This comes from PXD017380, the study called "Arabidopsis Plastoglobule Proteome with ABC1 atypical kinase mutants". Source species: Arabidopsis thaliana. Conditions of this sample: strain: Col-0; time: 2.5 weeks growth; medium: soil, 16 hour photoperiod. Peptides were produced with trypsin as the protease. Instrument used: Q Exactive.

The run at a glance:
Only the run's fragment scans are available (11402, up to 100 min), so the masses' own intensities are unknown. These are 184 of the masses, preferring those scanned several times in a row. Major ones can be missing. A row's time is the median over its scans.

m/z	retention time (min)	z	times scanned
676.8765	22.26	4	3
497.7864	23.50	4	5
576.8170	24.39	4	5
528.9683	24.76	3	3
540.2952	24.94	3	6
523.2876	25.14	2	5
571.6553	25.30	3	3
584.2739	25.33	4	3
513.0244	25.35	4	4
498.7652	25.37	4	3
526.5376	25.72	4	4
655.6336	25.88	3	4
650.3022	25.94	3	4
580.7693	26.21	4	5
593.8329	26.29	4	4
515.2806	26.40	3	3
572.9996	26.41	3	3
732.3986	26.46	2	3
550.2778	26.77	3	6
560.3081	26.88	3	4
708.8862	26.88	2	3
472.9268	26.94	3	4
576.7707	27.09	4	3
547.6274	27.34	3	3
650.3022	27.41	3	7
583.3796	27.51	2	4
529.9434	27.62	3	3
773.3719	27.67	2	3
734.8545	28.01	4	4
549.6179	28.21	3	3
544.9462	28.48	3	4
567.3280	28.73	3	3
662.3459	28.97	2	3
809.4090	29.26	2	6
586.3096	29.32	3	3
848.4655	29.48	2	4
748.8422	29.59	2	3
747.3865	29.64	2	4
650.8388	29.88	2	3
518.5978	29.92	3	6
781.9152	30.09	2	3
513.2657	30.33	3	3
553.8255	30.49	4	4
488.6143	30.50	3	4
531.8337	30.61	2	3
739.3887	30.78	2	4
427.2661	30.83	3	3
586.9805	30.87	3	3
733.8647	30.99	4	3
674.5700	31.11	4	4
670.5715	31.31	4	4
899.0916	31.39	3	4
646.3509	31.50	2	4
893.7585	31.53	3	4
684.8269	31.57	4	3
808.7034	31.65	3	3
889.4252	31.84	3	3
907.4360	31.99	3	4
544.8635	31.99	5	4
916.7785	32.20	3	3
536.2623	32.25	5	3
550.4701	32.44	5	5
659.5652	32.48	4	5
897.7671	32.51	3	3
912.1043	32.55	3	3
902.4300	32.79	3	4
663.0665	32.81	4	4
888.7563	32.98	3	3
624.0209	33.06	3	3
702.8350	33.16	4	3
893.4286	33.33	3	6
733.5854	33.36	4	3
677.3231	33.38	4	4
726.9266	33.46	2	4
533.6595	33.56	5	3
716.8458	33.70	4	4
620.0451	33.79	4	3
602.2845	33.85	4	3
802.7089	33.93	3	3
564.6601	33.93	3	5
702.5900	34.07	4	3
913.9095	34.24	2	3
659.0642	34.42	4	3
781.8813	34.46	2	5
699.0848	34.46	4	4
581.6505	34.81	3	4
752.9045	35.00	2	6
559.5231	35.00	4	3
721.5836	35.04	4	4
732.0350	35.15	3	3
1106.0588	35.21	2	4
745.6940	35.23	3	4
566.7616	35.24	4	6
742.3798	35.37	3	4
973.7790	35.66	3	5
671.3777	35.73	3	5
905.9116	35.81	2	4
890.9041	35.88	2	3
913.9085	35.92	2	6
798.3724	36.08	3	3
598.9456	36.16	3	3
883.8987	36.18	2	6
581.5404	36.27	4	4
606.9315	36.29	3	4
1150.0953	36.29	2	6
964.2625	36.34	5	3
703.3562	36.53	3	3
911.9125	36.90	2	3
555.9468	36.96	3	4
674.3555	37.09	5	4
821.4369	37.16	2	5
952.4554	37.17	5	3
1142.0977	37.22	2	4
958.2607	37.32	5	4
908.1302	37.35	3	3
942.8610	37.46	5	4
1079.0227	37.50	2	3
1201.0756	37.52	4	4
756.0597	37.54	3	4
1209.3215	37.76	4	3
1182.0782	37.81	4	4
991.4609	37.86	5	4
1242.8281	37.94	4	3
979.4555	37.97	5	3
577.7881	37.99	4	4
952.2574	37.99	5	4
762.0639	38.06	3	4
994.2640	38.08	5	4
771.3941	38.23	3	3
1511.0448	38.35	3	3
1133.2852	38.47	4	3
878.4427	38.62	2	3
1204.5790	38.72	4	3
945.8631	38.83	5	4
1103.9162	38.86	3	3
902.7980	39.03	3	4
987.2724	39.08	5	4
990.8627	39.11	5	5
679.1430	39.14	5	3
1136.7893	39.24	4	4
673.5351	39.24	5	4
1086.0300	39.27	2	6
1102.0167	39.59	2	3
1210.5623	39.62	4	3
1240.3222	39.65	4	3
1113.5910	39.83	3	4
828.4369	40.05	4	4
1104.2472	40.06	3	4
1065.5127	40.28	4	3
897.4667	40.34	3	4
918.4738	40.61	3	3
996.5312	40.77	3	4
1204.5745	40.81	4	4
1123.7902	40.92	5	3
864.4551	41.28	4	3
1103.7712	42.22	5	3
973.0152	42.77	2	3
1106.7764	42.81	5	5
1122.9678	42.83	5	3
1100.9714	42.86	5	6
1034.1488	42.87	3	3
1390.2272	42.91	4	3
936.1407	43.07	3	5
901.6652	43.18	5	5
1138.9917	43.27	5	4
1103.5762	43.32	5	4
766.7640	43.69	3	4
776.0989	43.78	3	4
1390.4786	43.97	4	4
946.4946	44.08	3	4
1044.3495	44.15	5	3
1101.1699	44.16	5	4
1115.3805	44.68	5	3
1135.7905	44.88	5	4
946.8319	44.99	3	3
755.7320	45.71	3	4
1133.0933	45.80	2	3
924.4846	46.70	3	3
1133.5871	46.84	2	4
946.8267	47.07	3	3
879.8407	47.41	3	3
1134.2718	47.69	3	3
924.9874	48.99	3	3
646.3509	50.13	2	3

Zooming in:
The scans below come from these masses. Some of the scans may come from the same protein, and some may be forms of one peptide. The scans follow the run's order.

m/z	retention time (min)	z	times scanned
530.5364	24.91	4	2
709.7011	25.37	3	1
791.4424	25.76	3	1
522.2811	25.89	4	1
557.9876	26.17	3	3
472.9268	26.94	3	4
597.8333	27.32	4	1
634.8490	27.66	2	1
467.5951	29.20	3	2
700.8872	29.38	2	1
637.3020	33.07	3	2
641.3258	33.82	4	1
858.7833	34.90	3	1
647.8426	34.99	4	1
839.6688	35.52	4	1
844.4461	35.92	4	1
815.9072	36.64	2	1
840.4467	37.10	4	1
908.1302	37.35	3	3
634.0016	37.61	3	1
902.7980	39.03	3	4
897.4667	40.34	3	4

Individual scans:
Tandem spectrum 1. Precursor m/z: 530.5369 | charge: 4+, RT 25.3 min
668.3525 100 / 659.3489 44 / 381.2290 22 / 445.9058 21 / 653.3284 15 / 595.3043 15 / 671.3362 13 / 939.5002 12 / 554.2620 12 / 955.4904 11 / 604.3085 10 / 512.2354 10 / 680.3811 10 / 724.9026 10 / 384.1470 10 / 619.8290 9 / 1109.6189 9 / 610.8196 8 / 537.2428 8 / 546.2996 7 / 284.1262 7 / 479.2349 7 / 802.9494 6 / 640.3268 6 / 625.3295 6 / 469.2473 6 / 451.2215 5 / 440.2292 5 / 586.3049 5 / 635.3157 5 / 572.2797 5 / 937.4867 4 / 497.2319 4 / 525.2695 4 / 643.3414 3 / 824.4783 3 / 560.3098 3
Assignment: not identified

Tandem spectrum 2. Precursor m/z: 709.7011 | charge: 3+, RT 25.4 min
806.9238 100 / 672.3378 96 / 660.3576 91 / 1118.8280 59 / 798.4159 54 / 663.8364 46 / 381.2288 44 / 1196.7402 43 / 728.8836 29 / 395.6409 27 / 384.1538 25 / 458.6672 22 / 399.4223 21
Assignment: EGQSIGVIPEGIDKNGKPHK + an aluminium ion in place of three protons (+23.958 Da) (site open) (low)
Source protein: Ferredoxin--NADP reductase, leaf isozyme 1, chloroplastic (LFNR1, Q9FKW6), if the peptide is right
Peak assignments:
381.23  y3
384.15  b4-18
672.34  y12^2
728.88  y13^2
798.42  y15-17^2
806.92  y15^2

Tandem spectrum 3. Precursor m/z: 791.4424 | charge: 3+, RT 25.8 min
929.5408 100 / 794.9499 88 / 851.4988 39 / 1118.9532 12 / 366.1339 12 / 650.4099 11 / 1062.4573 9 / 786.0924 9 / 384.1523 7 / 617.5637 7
Assignment: EGQSIGVIPEGIDKNGKPHKLR (low)
Source protein: Ferredoxin--NADP reductase, leaf isozyme 1, chloroplastic (LFNR1, Q9FKW6), if the peptide is right
Peak assignments:
384.15  b4-18
650.41  y5
794.95  y14^2
851.50  y15^2
929.54  y17^2

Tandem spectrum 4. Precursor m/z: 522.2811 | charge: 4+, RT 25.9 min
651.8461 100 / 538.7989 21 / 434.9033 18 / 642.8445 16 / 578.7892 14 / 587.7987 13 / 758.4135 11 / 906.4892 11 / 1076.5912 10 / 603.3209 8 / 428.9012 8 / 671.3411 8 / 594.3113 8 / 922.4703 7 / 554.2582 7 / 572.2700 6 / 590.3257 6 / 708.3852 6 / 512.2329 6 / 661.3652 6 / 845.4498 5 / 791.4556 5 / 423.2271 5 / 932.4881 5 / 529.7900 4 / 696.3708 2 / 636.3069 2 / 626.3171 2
Assignment: EGQSIGVIPEGIDKN(-nh3)GKPHK (very low)
Source protein: Ferredoxin--NADP reductase, leaf isozyme 1, chloroplastic (LFNR1, Q9FKW6), if the peptide is right
Peak assignments:
434.90  y12^3
529.79  y10-18^2
538.80  y10^2
554.26  b6-18
572.27  b6
594.31  y11-18^2
603.32  y11^2
642.84  y12-18^2
651.85  y12^2
671.34  b7
708.39  y13^2
791.46  y7
906.49  y8
1076.59  y10

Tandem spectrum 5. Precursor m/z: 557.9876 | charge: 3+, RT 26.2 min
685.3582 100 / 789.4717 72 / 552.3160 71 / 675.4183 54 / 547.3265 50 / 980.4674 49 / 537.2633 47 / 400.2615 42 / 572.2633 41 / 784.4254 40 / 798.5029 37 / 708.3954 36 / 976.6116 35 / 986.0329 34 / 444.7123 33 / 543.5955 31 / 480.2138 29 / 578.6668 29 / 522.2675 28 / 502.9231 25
Assignment: KQEEGIVVNKFK(fo)PK (medium); KQEEGIVVNKFKPK(fo) (very low)
Source protein: Ferredoxin--NADP reductase, leaf isozyme 1, chloroplastic (LFNR1, Q9FKW6)
Peak assignments (best match):
400.26  y3
547.33  y4
552.32  p-17^3
572.26  b5
675.42  y5
685.36  b6
708.40  y12^2
784.43  b7
789.47  y6

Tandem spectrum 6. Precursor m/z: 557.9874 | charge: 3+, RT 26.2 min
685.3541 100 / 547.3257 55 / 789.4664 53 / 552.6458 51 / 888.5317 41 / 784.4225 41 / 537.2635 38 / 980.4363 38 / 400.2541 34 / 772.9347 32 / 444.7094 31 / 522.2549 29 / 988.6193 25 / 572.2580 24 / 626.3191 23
Assignment: KQEEGIVVNKFK(fo)PK (low)
Source protein: Ferredoxin--NADP reductase, leaf isozyme 1, chloroplastic (LFNR1, Q9FKW6), if the peptide is right
Peak assignments:
400.25  y3
547.33  y4
685.35  b6
784.42  b7
789.47  y6
888.53  y7

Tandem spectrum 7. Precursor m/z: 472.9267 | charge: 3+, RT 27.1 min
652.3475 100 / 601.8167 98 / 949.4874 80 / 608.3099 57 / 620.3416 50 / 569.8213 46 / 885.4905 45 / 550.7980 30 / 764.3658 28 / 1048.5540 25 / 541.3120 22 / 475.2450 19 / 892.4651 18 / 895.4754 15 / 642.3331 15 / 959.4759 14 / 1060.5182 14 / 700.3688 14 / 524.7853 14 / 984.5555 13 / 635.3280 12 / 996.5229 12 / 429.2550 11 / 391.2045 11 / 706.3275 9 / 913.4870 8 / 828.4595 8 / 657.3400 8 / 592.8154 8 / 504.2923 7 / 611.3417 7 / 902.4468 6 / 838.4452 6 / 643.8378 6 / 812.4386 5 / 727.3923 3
Assignment: ITGPVGKEMLM(ox)PK (low); LTGPVGKEMLM(ox)PK (low)
Source protein: Ferredoxin--NADP reductase, leaf isozyme 1, chloroplastic (LFNR1, Q9FKW6) (or a close relative)
Peak assignments (best match):
391.20  y3
475.25  y8^2
504.29  y4
524.79  y9^2
569.82  y11-64^2
592.82  y11-18^2
601.82  y11^2
620.34  y12-64^2
635.33  y5
642.33  int. PVGKEM
643.84  y12-17^2
652.35  y12^2
700.37  y6-64
764.37  y6
885.49  a9
892.47  y7
895.48  b9-18
913.49  b9
949.49  y8
984.56  y9-64
1048.55  y9

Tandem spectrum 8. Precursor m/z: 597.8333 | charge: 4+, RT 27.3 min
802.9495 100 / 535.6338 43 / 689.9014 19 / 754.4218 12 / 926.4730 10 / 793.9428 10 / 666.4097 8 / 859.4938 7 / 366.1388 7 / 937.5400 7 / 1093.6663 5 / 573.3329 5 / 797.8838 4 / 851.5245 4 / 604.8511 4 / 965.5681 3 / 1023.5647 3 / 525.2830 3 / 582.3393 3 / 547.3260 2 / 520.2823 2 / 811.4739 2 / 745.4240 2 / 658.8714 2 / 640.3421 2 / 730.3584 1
Assignment: EGQSIGVIPEGIDKNGKPH(ox)KLR (very low); EGQSIGVIPEGIDKNGKP(ox)HKLR (very low)
Source protein: Ferredoxin--NADP reductase, leaf isozyme 1, chloroplastic (LFNR1, Q9FKW6), if the peptide is right
Peak assignments (best match):
535.63  y14^3
573.33  y15^3
604.85  y10^2
666.41  y5
689.90  y12^2
745.42  y13-18^2
754.42  y13^2
793.94  y14-18^2
802.95  y14^2
851.52  y7
859.49  y15^2
937.54  y17^2
965.57  y8
1093.67  y9

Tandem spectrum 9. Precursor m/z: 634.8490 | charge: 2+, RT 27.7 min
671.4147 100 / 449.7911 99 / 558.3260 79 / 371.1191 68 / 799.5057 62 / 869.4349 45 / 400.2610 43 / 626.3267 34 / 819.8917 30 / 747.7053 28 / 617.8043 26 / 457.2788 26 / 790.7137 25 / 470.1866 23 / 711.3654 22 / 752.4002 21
Assignment: PGDEAKITGPVGK (fairly high)
Source protein: Ferredoxin--NADP reductase, leaf isozyme 1, chloroplastic (LFNR1, Q9FKW6)
Peak assignments:
400.26  y4
457.28  y5
470.19  b5
558.33  y6
626.33  p-17^2
671.41  y7
711.37  b7
799.51  y8
869.43  b9

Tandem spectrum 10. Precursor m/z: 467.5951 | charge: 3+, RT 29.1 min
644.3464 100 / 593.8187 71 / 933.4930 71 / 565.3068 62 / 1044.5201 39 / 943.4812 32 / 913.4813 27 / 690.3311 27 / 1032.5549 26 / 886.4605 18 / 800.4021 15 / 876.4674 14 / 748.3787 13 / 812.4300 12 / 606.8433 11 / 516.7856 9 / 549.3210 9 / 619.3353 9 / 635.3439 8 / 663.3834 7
Assignment: ITGPVGKEMLMPK (low); LTGPVGKEMLMPK (low)
Source protein: Ferredoxin--NADP reductase, leaf isozyme 1, chloroplastic (LFNR1, Q9FKW6) (or a close relative)
Peak assignments (best match):
516.79  y9^2
565.31  y10^2
593.82  y11^2
619.34  y5
635.34  y12-18^2
644.35  y12^2
748.38  y6
876.47  y7
913.48  b9
933.49  y8
1032.55  y9

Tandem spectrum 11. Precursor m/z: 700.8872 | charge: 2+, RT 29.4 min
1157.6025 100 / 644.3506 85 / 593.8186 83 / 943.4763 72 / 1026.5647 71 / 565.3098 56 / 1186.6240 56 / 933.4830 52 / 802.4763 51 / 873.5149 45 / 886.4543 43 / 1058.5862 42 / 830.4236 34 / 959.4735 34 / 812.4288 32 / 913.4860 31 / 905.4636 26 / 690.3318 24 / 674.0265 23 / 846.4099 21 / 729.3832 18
Assignment: ITGPVGKEMLMPK (low); LTGPVGKEMLMPK (low)
Source protein: Ferredoxin--NADP reductase, leaf isozyme 1, chloroplastic (LFNR1, Q9FKW6) (or a close relative)
Peak assignments (best match):
565.31  y10^2
593.82  y11^2
644.35  y12^2
913.49  b9
933.48  y8
1026.56  b10
1157.60  b11
1186.62  y11

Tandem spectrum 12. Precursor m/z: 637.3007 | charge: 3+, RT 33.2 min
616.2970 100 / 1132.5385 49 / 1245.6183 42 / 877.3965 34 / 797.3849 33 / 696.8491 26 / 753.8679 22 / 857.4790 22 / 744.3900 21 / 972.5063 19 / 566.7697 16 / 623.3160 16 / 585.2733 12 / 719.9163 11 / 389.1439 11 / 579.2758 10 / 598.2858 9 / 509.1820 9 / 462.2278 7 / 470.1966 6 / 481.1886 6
Assignment: GVC(cam)SNFLC(cam)DLKPGDEAK (high)
Source protein: Ferredoxin--NADP reductase, leaf isozyme 1, chloroplastic (LFNR1, Q9FKW6)
Peak assignments:
462.23  y4
509.18  int. C(cam)SNF
566.77  y10^2
585.27  y15^3
598.29  y6-18
616.30  y6
623.32  y11^2
696.85  y12^2
744.39  y7
753.87  y13^2
797.38  y14^2
857.48  y8
877.40  y15^2
972.51  y9
1132.54  y10
1245.62  y11

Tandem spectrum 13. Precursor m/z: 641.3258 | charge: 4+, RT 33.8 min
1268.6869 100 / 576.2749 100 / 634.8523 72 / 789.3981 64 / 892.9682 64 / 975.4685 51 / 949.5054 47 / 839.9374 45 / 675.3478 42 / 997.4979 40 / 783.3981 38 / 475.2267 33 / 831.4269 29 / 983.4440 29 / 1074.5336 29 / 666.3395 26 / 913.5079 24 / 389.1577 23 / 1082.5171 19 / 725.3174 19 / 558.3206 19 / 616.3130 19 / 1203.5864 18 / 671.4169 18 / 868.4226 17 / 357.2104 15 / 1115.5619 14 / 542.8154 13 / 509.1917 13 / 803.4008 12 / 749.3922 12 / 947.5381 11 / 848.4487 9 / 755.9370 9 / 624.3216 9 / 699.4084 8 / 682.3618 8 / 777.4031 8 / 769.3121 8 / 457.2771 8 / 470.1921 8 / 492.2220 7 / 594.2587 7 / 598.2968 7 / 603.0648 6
Compared with scan 12, the neutral mass is about 652.39 Da heavier. Shifted by that mass, divided by the ion's charge: that scan's y6 to 1268.69 (y13 here), y10^2 to 892.97 (y17^2 here), y11^2 to 949.51 (y18^2 here), y15^2 to 1203.59 (y22^2 here).
Assignment: GVC(cam)SNFLC(cam)DLKPGDEAKITGPVGK (fairly high)
Source protein: Ferredoxin--NADP reductase, leaf isozyme 1, chloroplastic (LFNR1, Q9FKW6)
Peak assignments:
457.28  y5
470.19  int. PGDEA
558.32  y6
634.85  y13^2
671.42  y7
682.36  y19^3
749.39  y21^3
892.97  y17^2
949.51  y18^2
1203.59  y22^2
1268.69  y13

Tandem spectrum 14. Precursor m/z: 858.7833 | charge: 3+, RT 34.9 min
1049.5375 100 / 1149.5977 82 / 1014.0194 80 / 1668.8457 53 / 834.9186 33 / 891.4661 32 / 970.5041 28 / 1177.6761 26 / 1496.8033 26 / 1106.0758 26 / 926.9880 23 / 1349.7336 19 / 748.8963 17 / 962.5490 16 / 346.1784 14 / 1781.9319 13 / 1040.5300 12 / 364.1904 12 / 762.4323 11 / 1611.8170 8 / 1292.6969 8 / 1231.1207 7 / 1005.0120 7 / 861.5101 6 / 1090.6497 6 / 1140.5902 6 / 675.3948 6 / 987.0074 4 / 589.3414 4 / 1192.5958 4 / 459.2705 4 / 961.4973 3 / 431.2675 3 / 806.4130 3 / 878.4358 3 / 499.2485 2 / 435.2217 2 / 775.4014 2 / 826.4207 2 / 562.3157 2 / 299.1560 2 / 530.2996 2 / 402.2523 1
Assignment: LYSIASSAIGDFGDSKTVSLC(cam)VKR (high)
Source protein: Ferredoxin--NADP reductase, leaf isozyme 1, chloroplastic (LFNR1, Q9FKW6)
Peak assignments:
346.18  b3-18
364.19  b3
530.30  b5-18
562.32  y4
589.34  y10^2
675.39  y5
748.90  y13^2
762.43  y6
775.40  b8-18
806.41  y14^2
826.42  y15-17^2
834.92  y15^2
861.51  y7
891.47  y16^2
926.99  y17^2
961.50  y18-18^2
962.55  y8
970.50  y18^2
1005.01  y19-18^2
1014.02  y19^2
1040.53  y20-18^2
1049.54  y20^2
1090.65  y9
1106.08  y21^2
1140.59  y22-18^2
1149.60  y22^2
1177.68  y10
1231.12  y23^2
1292.70  y11
1349.73  y12
1496.80  y13
1611.82  y14
1668.85  y15
1781.93  y16

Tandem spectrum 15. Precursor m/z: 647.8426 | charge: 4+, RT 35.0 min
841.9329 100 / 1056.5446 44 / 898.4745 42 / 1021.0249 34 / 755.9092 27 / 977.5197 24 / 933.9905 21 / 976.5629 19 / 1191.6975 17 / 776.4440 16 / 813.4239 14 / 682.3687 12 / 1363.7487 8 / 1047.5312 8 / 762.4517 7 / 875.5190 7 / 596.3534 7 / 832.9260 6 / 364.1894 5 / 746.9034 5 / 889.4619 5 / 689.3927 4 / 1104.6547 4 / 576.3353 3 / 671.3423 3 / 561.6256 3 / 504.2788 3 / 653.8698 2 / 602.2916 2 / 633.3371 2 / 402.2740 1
Compared with scan 14, this peptide measures about 14.01 Da heavier. The peaks in common include that scan's b3. Moved by the same mass: scan 14's y4 to 576.34, y6 to 776.44, y7 to 875.52, y8 to 976.56, y9 to 1104.65.
Assignment: LYSIASSAIGDFGDSKTVSLC(cam)VK(me)R (medium); LYSIASSAIGDFGDSKTVSLC(cam)VKR(me) (very low)
Source protein: Ferredoxin--NADP reductase, leaf isozyme 1, chloroplastic (LFNR1, Q9FKW6)
Peak assignments (best match):
364.19  b3
504.28  y13^3
561.63  y15^3
576.34  y4
596.35  y10^2
653.87  y11^2
682.37  y12^2
746.90  y13-18^2
755.91  y13^2
776.44  y6
813.42  y14^2
832.93  y15-18^2
841.93  y15^2
875.52  y7
889.46  y16-18^2
898.47  y16^2
933.99  y17^2
976.56  y8
977.52  y18^2
1021.02  y19^2
1047.53  y20-18^2
1056.54  y20^2
1104.65  y9
1191.70  y10
1363.75  y12

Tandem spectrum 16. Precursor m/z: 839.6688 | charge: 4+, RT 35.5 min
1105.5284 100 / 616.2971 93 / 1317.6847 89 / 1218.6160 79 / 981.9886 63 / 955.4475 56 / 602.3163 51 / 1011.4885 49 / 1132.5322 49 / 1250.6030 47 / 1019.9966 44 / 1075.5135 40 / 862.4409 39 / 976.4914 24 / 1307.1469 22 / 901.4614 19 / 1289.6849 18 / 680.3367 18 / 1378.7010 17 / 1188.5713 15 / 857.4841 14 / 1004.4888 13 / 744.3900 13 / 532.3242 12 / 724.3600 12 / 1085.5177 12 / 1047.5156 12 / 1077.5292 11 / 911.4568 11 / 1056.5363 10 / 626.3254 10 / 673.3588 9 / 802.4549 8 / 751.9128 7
Assignment: RLVYTNDGGEIVKGVC(cam)SNFLC(cam)DLKPGDEAK isolated at M+1 (fairly high)
Source protein: Ferredoxin--NADP reductase, leaf isozyme 1, chloroplastic (LFNR1, Q9FKW6)
Peak assignments:
532.32  b4
616.30  y6
744.39  y7
751.91  b14^2
857.48  y8
862.44  b7
901.46  b8-18
955.45  y17^2
976.49  b9
981.99  b18^2
1077.53  a10
1105.53  b10
1132.53  y10
1218.62  b11
1289.68  a12
1317.68  b12

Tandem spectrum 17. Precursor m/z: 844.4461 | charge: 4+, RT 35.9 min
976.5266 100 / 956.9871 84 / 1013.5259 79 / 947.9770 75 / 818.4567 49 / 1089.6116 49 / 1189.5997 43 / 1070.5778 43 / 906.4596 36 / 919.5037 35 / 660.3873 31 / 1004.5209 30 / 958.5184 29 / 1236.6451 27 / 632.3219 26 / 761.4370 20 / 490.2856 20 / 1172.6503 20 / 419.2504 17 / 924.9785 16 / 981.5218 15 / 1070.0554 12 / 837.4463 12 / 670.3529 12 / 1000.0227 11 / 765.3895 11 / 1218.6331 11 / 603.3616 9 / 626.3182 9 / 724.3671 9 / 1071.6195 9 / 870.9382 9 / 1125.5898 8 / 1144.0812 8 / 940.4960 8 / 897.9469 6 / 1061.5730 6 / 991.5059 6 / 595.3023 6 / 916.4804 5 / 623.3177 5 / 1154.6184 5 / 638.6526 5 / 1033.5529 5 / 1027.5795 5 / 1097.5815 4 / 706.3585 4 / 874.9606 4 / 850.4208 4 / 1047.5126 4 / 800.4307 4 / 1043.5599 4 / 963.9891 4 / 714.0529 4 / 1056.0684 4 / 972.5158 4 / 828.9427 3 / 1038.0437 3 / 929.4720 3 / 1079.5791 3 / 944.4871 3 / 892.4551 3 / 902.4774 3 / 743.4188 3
Assignment: ITGPVGKEM(diox)LMPKDPNATIIM(ox)LGTGTGIAPFR (low); ITGPVGKEMLM(diox)PKDPNATIIM(ox)LGTGTGIAPFR (low)
Source protein: Ferredoxin--NADP reductase, leaf isozyme 1, chloroplastic (LFNR1, Q9FKW6)
Peak assignments (best match):
490.29  y4
595.30  b11^2
603.36  y5
623.32  int. PKDPNA
660.39  y6
743.42  y7-18
761.44  y7
765.39  b14^2
800.43  b22^3
818.46  y8
870.94  b16^2
874.96  y17^2
897.95  b17-17^2
902.48  y9-17
906.46  b17^2
919.50  y9
947.98  b18-18^2
956.99  b18^2
958.52  y10-18
972.52  y19-17^2
976.53  y10
1004.52  b19-18^2
1013.53  b19^2
1070.06  b20^2
1089.61  y11
1125.59  p^3
1172.65  y12-64
1189.60  b11
1218.63  y12-18
1236.65  y12

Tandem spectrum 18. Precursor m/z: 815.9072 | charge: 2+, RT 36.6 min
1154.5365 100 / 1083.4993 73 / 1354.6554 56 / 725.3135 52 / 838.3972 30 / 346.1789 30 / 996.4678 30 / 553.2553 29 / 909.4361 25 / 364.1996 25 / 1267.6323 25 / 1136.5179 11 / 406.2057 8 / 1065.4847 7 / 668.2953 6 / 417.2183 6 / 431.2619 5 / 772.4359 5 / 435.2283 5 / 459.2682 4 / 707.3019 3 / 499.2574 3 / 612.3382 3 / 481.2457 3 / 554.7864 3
Relative to scan 14, this peptide measures about 943.53 Da lighter. Moved by the same mass: that scan's y14 to 668.30 (y6 here), y15 to 725.31 (y7 here), y16 to 838.40 (y8 here).
Assignment: LYSIASSAIGDFGDSK (high)
Source protein: Ferredoxin--NADP reductase, leaf isozyme 1, chloroplastic (LFNR1, Q9FKW6)
Peak assignments:
346.18  b3-18
435.23  int. YSIA
668.30  y6
707.30  y7-18
725.31  y7
838.40  y8
909.44  y9
996.47  y10
1065.48  y11-18
1083.50  y11
1136.52  y12-18
1154.54  y12
1267.63  y13
1354.66  y14

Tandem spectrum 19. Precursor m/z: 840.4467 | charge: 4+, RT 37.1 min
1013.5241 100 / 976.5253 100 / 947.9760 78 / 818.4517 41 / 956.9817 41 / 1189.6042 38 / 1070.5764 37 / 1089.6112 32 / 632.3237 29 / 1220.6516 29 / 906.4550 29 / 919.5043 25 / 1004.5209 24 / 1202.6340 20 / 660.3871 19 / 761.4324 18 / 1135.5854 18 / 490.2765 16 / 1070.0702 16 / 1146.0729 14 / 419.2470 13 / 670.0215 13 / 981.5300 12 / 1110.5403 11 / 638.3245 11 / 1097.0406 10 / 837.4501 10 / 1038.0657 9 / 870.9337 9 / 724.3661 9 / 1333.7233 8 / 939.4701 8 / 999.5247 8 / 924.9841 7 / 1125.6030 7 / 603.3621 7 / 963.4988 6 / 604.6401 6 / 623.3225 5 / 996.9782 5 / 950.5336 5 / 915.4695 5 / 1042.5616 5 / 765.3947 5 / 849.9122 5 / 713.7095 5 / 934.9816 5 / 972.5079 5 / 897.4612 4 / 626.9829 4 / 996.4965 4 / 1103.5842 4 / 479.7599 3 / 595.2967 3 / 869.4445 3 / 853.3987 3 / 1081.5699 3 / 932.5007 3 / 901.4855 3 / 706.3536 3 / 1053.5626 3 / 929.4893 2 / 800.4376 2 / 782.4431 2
Assignment: ITGPVGKEM(ox)LM(ox)PKDPNATIIMLGTGTGIAPFR (high)
Source protein: Ferredoxin--NADP reductase, leaf isozyme 1, chloroplastic (LFNR1, Q9FKW6)
Peak assignments:
419.25  y3
479.76  y10-18^2
490.28  y4
595.30  b11^2
603.36  y5
604.64  b17^3
638.32  b18^3
660.39  y6
713.71  b20^3
761.43  y7
765.39  b14^2
782.44  b8
800.44  y8-18
818.45  y8
870.93  b16^2
897.46  b17-18^2
901.49  y9-18
906.46  b17^2
919.50  y9
929.49  b9
947.98  b18-18^2
956.98  b18^2
976.53  y10
1004.52  b19-18^2
1013.52  b19^2
1042.56  b10
1070.07  b20^2
1070.58  b20^2 M+1
1089.61  y11
1125.60  b11-64
1135.59  b21^2
1189.60  b11
1202.63  y12-18
1220.65  y12
1333.72  y13

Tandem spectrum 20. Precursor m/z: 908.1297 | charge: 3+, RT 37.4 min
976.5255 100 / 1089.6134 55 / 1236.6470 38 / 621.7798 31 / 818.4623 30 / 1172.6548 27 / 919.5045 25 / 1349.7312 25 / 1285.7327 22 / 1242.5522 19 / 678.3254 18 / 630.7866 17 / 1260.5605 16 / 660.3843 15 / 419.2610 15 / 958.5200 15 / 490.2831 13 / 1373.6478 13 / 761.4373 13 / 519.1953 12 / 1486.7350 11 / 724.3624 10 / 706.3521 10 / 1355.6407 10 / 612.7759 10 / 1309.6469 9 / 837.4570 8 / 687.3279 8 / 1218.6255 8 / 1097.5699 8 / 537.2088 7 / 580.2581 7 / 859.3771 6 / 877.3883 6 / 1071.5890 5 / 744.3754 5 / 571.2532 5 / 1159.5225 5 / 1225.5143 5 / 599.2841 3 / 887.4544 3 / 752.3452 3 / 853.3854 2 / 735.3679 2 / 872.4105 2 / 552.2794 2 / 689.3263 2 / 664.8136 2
Relative to scan 19, this peptide measures about 636.39 Da lighter. Recurring here: scan 19's y4, y6, y7, y8, y9, y10 and y11.
Assignment: EMLM(diox)PKDPNATIIM(ox)LGTGTGIAPFR (medium); EM(diox)LMPKDPNATIIM(ox)LGTGTGIAPFR (very low)
Source protein: Ferredoxin--NADP reductase, leaf isozyme 1, chloroplastic (LFNR1, Q9FKW6)
Peak assignments (best match):
490.28  y4
519.20  b4-18
537.21  b4
552.28  int. PKDPN
571.25  b10-18^2
580.26  b10^2
621.78  b11-18^2
630.79  b11^2
660.38  y6
678.33  b12-18^2
687.33  b12^2
735.37  b13-17^2
761.44  y7
818.46  y8
859.38  b7-18
877.39  b7
919.50  y9
958.52  y10-18
976.53  y10
1071.59  y11-18
1089.61  y11
1159.52  b10
1172.65  y12-64
1218.63  y12-18
1236.65  y12
1242.55  b11-18
1260.56  b11
1285.73  y13-64
1349.73  y13
1355.64  b12-18
1373.65  b12
1486.74  b13

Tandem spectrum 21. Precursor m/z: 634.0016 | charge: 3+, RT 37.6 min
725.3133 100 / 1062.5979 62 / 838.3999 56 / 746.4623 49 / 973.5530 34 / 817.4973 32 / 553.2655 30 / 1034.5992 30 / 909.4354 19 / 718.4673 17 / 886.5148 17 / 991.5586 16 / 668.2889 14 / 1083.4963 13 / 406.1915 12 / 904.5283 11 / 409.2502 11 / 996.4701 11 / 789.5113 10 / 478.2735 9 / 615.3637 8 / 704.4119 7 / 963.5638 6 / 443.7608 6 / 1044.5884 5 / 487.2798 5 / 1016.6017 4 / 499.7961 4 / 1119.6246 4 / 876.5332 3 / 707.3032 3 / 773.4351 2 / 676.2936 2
Compared with scan 18, this peptide measures about 269.18 Da heavier. Recurring here: scan 18's y6, y7, y8, y9, y10 and y11.
Assignment: LRLYSIASSAIGDFGDSK (high)
Source protein: Ferredoxin--NADP reductase, leaf isozyme 1, chloroplastic (LFNR1, Q9FKW6)
Peak assignments:
406.19  y4
409.25  b7^2
443.76  b8-18^2
487.28  b9-18^2
553.27  y5
615.36  b5-18
668.29  y6
707.30  y7-18
718.47  a6
725.31  y7
746.46  b6
817.50  b7
838.40  y8
876.53  a8
886.51  b8-18
904.53  b8
909.44  y9
963.56  a9
973.55  b9-18
991.56  b9
996.47  y10
1034.60  a10
1044.59  b10-18
1062.60  b10
1083.50  y11

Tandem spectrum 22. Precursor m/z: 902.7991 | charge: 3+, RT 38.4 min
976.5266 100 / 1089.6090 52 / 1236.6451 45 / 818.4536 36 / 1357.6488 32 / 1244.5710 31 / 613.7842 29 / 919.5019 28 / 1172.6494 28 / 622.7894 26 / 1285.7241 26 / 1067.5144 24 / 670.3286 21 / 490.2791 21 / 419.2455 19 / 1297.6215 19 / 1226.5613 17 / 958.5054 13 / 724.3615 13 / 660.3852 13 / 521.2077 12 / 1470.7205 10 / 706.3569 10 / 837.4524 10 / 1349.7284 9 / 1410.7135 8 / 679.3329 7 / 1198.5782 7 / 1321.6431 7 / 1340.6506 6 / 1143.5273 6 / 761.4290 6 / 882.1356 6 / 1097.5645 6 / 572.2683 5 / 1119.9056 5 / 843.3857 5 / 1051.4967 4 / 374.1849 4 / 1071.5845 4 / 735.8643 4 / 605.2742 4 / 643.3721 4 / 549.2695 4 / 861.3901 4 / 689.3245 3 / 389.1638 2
Compared with scan 19, this peptide measures about 652.38 Da lighter. The peaks in common include scan 19's y3, y4, y6, y7, y8, y9, y10 and y11.
Assignment: EMLM(ox)PKDPNATIIM(ox)LGTGTGIAPFR (fairly high); EM(ox)LMPKDPNATIIM(ox)LGTGTGIAPFR (very low)
Source protein: Ferredoxin--NADP reductase, leaf isozyme 1, chloroplastic (LFNR1, Q9FKW6)
Peak assignments (best match):
419.25  y3
490.28  y4
521.21  b4
572.27  b10^2
613.78  b11-18^2
622.79  b11^2
660.39  y6
670.33  b12-18^2
679.33  b12^2
735.86  b13^2
761.43  y7
818.45  y8
843.39  b7-18
861.39  b7
919.50  y9
958.51  y10-18
976.53  y10
1071.58  y11-18
1089.61  y11
1143.53  b10
1172.65  y12-64
1226.56  b11-18
1236.65  y12
1244.57  b11
1285.72  y13-64
1349.73  y13
1357.65  b12
1470.72  b13

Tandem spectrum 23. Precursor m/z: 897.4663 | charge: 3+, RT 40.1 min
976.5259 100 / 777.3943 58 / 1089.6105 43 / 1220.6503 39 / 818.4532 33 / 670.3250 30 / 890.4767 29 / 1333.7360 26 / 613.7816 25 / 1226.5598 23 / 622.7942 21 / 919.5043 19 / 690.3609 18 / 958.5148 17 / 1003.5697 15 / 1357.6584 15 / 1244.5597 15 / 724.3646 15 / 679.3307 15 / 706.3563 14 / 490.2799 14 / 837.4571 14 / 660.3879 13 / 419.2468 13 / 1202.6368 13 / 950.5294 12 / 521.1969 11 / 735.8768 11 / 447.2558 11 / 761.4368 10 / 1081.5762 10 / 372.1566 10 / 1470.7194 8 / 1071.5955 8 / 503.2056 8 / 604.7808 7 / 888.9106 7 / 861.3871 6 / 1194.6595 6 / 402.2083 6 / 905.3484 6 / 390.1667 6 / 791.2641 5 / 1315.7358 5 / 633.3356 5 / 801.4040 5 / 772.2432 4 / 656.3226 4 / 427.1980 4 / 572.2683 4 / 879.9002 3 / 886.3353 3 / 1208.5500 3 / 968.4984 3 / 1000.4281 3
Relative to scan 22, the neutral mass is about 16.00 Da lighter. Recurring here: scan 22's y3, y4, y6, y7, y8, y9, y10 and y11. Moved by the same mass: that scan's y12 to 1220.65, y13 to 1333.74.
Assignment: EM(ox)LMPKDPNATIIMLGTGTGIAPFR (fairly high); EMLM(ox)PKDPNATIIMLGTGTGIAPFR (very low)
Source protein: Ferredoxin--NADP reductase, leaf isozyme 1, chloroplastic (LFNR1, Q9FKW6)
Peak assignments (best match):
372.16  b3-18
390.17  b3
402.21  y3-17
419.25  y3
490.28  y4
503.21  b4-18
572.27  b10^2
613.78  b11-18^2
622.79  b11^2
660.39  y6
670.33  b12-18^2
679.33  b12^2
735.88  b13^2
761.44  y7
801.40  b14^2
818.45  y8
861.39  b7
919.50  y9
958.51  y10-18
976.53  y10
1071.60  y11-18
1089.61  y11
1202.64  y12-18
1220.65  y12
1226.56  b11-18
1244.56  b11
1315.74  y13-18
1333.74  y13
1357.66  b12
1470.72  b13

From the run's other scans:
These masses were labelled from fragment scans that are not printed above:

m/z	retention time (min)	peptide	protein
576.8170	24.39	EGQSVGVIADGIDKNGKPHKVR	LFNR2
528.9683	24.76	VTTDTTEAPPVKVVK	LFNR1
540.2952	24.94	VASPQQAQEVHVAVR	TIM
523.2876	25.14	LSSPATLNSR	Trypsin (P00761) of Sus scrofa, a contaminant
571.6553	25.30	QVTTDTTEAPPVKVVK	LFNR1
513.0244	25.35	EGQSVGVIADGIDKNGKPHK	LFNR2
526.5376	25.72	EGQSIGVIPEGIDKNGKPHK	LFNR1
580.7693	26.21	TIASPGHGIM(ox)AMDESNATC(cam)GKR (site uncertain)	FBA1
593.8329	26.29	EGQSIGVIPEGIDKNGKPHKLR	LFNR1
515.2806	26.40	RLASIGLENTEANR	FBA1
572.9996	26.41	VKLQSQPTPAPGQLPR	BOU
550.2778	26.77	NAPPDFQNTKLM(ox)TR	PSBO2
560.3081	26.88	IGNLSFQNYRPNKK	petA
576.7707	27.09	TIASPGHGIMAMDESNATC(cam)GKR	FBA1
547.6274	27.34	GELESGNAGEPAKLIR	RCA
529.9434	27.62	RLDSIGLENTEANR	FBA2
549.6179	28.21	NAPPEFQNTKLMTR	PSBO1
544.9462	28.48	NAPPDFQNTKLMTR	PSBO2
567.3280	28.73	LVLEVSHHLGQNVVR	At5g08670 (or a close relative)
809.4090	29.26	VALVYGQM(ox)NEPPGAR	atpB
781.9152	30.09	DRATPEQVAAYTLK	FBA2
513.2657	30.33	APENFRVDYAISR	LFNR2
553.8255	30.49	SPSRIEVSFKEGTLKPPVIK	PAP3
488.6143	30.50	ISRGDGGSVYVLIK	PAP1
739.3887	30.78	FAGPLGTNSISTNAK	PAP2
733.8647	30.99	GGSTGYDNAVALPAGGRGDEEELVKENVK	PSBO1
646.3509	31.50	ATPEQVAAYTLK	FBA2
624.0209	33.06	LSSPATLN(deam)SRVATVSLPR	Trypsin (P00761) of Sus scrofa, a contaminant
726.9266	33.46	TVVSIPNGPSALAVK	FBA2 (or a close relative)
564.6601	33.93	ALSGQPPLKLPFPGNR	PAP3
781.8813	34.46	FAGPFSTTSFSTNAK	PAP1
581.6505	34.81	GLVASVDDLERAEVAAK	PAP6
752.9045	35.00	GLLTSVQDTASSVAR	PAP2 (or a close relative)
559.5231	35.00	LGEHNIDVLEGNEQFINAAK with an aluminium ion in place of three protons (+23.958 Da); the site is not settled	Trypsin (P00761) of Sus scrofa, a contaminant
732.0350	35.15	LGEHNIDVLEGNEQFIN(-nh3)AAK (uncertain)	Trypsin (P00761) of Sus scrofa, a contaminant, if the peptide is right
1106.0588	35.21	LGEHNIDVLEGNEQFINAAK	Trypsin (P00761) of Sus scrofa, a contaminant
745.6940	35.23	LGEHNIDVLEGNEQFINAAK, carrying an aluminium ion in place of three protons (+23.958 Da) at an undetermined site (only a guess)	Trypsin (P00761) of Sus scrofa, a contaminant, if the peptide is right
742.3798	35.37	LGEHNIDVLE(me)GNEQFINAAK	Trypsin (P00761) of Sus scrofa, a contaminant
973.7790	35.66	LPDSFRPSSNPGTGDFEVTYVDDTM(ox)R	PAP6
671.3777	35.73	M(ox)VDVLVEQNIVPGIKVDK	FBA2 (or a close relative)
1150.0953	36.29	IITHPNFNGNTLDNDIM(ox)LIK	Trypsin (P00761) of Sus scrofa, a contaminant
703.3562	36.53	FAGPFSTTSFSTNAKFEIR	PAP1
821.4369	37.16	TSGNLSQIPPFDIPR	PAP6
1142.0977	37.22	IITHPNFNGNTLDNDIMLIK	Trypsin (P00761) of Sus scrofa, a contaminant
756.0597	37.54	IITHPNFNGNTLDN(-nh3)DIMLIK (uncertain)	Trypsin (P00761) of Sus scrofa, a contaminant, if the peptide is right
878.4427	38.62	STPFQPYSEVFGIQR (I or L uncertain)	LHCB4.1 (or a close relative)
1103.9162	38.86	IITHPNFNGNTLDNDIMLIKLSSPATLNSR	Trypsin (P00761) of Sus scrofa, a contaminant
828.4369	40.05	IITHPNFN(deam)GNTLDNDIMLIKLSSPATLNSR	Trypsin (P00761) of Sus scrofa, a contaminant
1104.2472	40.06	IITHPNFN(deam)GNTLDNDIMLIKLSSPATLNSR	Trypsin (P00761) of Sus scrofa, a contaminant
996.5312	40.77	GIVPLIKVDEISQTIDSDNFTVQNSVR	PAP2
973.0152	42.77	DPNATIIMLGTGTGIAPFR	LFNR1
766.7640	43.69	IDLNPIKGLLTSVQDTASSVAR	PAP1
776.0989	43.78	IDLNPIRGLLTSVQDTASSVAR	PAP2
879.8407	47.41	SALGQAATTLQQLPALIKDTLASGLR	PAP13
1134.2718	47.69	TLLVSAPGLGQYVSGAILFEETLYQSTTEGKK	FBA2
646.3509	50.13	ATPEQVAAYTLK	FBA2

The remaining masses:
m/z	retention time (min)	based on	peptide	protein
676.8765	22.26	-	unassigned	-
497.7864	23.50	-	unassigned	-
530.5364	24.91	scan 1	unassigned	-
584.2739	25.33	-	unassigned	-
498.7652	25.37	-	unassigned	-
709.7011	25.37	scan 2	EGQSIGVIPEGIDKNGKPHK with an aluminium ion in place of three protons (+23.958 Da); the site is not settled (only a guess)	LFNR1, if the peptide is right
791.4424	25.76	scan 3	EGQSIGVIPEGIDKNGKPHKLR (uncertain)	LFNR1, if the peptide is right
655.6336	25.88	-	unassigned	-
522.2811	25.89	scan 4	EGQSIGVIPEGIDKN(-nh3)GKPHK (only a guess)	LFNR1, if the peptide is right
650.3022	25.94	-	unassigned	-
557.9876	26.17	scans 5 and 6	KQEEGIVVNKFK(fo)PK (site uncertain)	LFNR1
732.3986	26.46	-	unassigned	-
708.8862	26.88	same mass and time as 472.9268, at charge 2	ITGPVGKEMLM(ox)PK (I or L uncertain)	LFNR1 (or a close relative)
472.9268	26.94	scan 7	ITGPVGKEMLM(ox)PK (I or L uncertain)	LFNR1 (or a close relative)
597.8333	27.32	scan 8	EGQSIGVIPEGIDKNGKPH(ox)KLR (only a guess)	LFNR1, if the peptide is right
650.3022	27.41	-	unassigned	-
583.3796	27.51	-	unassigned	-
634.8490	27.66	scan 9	PGDEAKITGPVGK	LFNR1
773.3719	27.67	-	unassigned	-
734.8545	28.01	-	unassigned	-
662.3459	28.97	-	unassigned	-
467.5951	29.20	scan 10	ITGPVGKEMLMPK (I or L uncertain)	LFNR1 (or a close relative)
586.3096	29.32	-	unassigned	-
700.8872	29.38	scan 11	ITGPVGKEMLMPK (I or L uncertain)	LFNR1 (or a close relative)
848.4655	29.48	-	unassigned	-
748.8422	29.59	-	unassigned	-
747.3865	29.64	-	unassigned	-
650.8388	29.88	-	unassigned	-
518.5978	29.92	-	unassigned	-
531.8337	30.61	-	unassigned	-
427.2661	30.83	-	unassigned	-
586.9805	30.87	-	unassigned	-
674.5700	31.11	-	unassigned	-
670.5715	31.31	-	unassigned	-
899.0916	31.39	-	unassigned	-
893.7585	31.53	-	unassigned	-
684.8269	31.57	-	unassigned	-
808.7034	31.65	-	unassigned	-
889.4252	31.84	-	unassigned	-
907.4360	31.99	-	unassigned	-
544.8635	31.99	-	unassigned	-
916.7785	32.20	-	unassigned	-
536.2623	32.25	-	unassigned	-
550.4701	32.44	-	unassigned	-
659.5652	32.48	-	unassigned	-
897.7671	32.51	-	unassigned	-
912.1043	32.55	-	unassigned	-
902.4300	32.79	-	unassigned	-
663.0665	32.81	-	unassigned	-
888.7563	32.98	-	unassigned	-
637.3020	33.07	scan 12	GVC(cam)SNFLC(cam)DLKPGDEAK	LFNR1
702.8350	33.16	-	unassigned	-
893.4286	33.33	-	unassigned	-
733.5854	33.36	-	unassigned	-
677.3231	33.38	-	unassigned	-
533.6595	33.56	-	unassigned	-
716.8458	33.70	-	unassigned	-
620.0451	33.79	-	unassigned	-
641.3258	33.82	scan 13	GVC(cam)SNFLC(cam)DLKPGDEAKITGPVGK	LFNR1
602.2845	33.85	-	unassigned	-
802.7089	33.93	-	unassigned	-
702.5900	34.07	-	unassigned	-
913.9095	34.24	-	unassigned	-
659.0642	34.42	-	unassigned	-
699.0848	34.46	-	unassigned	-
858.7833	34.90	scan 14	LYSIASSAIGDFGDSKTVSLC(cam)VKR	LFNR1
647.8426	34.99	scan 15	LYSIASSAIGDFGDSKTVSLC(cam)VK(me)R (site uncertain)	LFNR1
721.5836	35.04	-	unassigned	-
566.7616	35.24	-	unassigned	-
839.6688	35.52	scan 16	RLVYTNDGGEIVKGVC(cam)SNFLC(cam)DLKPGDEAK isolated at M+1	LFNR1
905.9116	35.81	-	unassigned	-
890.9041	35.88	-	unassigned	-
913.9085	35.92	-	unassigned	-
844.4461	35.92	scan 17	ITGPVGKEM(diox)LMPKDPNATIIM(ox)LGTGTGIAPFR (site uncertain)	LFNR1
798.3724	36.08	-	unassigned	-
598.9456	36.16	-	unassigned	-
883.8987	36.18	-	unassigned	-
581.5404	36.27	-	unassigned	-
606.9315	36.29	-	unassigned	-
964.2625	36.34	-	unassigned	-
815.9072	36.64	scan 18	LYSIASSAIGDFGDSK	LFNR1
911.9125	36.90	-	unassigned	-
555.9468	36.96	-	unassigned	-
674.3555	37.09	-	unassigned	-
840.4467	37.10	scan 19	ITGPVGKEM(ox)LM(ox)PKDPNATIIMLGTGTGIAPFR	LFNR1
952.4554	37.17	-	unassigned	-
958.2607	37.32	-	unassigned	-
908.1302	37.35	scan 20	EMLM(diox)PKDPNATIIM(ox)LGTGTGIAPFR (site uncertain)	LFNR1
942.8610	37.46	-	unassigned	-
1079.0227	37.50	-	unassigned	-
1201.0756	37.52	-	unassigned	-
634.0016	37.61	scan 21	LRLYSIASSAIGDFGDSK	LFNR1
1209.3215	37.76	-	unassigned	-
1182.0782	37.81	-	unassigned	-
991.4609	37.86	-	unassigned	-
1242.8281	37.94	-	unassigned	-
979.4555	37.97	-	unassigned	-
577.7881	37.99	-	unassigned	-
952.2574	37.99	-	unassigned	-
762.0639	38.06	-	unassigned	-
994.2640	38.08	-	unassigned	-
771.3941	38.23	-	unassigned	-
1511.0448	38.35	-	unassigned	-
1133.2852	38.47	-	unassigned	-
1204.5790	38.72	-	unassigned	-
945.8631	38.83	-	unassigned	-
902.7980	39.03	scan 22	EMLM(ox)PKDPNATIIM(ox)LGTGTGIAPFR (site uncertain)	LFNR1
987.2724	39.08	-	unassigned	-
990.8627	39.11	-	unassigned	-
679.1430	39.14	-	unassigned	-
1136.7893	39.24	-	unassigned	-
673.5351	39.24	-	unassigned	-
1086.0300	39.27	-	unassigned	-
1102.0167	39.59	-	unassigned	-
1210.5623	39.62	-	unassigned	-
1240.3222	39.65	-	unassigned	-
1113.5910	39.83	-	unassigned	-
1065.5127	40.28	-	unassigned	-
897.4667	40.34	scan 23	EM(ox)LMPKDPNATIIMLGTGTGIAPFR (site uncertain)	LFNR1
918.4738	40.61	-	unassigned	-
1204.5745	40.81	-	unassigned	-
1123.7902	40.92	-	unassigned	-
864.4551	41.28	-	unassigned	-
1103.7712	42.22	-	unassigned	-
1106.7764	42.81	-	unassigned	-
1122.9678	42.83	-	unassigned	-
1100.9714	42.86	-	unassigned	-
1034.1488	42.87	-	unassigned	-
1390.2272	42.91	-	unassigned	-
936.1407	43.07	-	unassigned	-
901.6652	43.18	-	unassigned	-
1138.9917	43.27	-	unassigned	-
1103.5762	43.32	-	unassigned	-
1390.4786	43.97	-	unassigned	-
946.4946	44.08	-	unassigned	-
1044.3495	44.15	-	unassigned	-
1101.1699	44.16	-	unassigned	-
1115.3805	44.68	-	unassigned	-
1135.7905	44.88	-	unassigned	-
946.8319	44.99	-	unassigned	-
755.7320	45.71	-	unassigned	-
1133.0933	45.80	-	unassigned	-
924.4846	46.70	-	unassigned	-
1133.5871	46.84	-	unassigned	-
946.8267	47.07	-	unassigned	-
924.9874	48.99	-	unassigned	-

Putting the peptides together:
- Scans 5, 7, 9, 10, 11, 12, 13, 14, 15, 16, 17, 18, 19, 20, 21, 22 and 23: 11 peptides of Ferredoxin--NADP reductase, leaf isozyme 1, chloroplastic (LFNR1, Q9FKW6). These scans cover residues 68-81 and 138-224 of its 360 residues. 1 of the peptides could also come from a close relative. Scans 2, 3, 4, 6 and 8 may belong here too.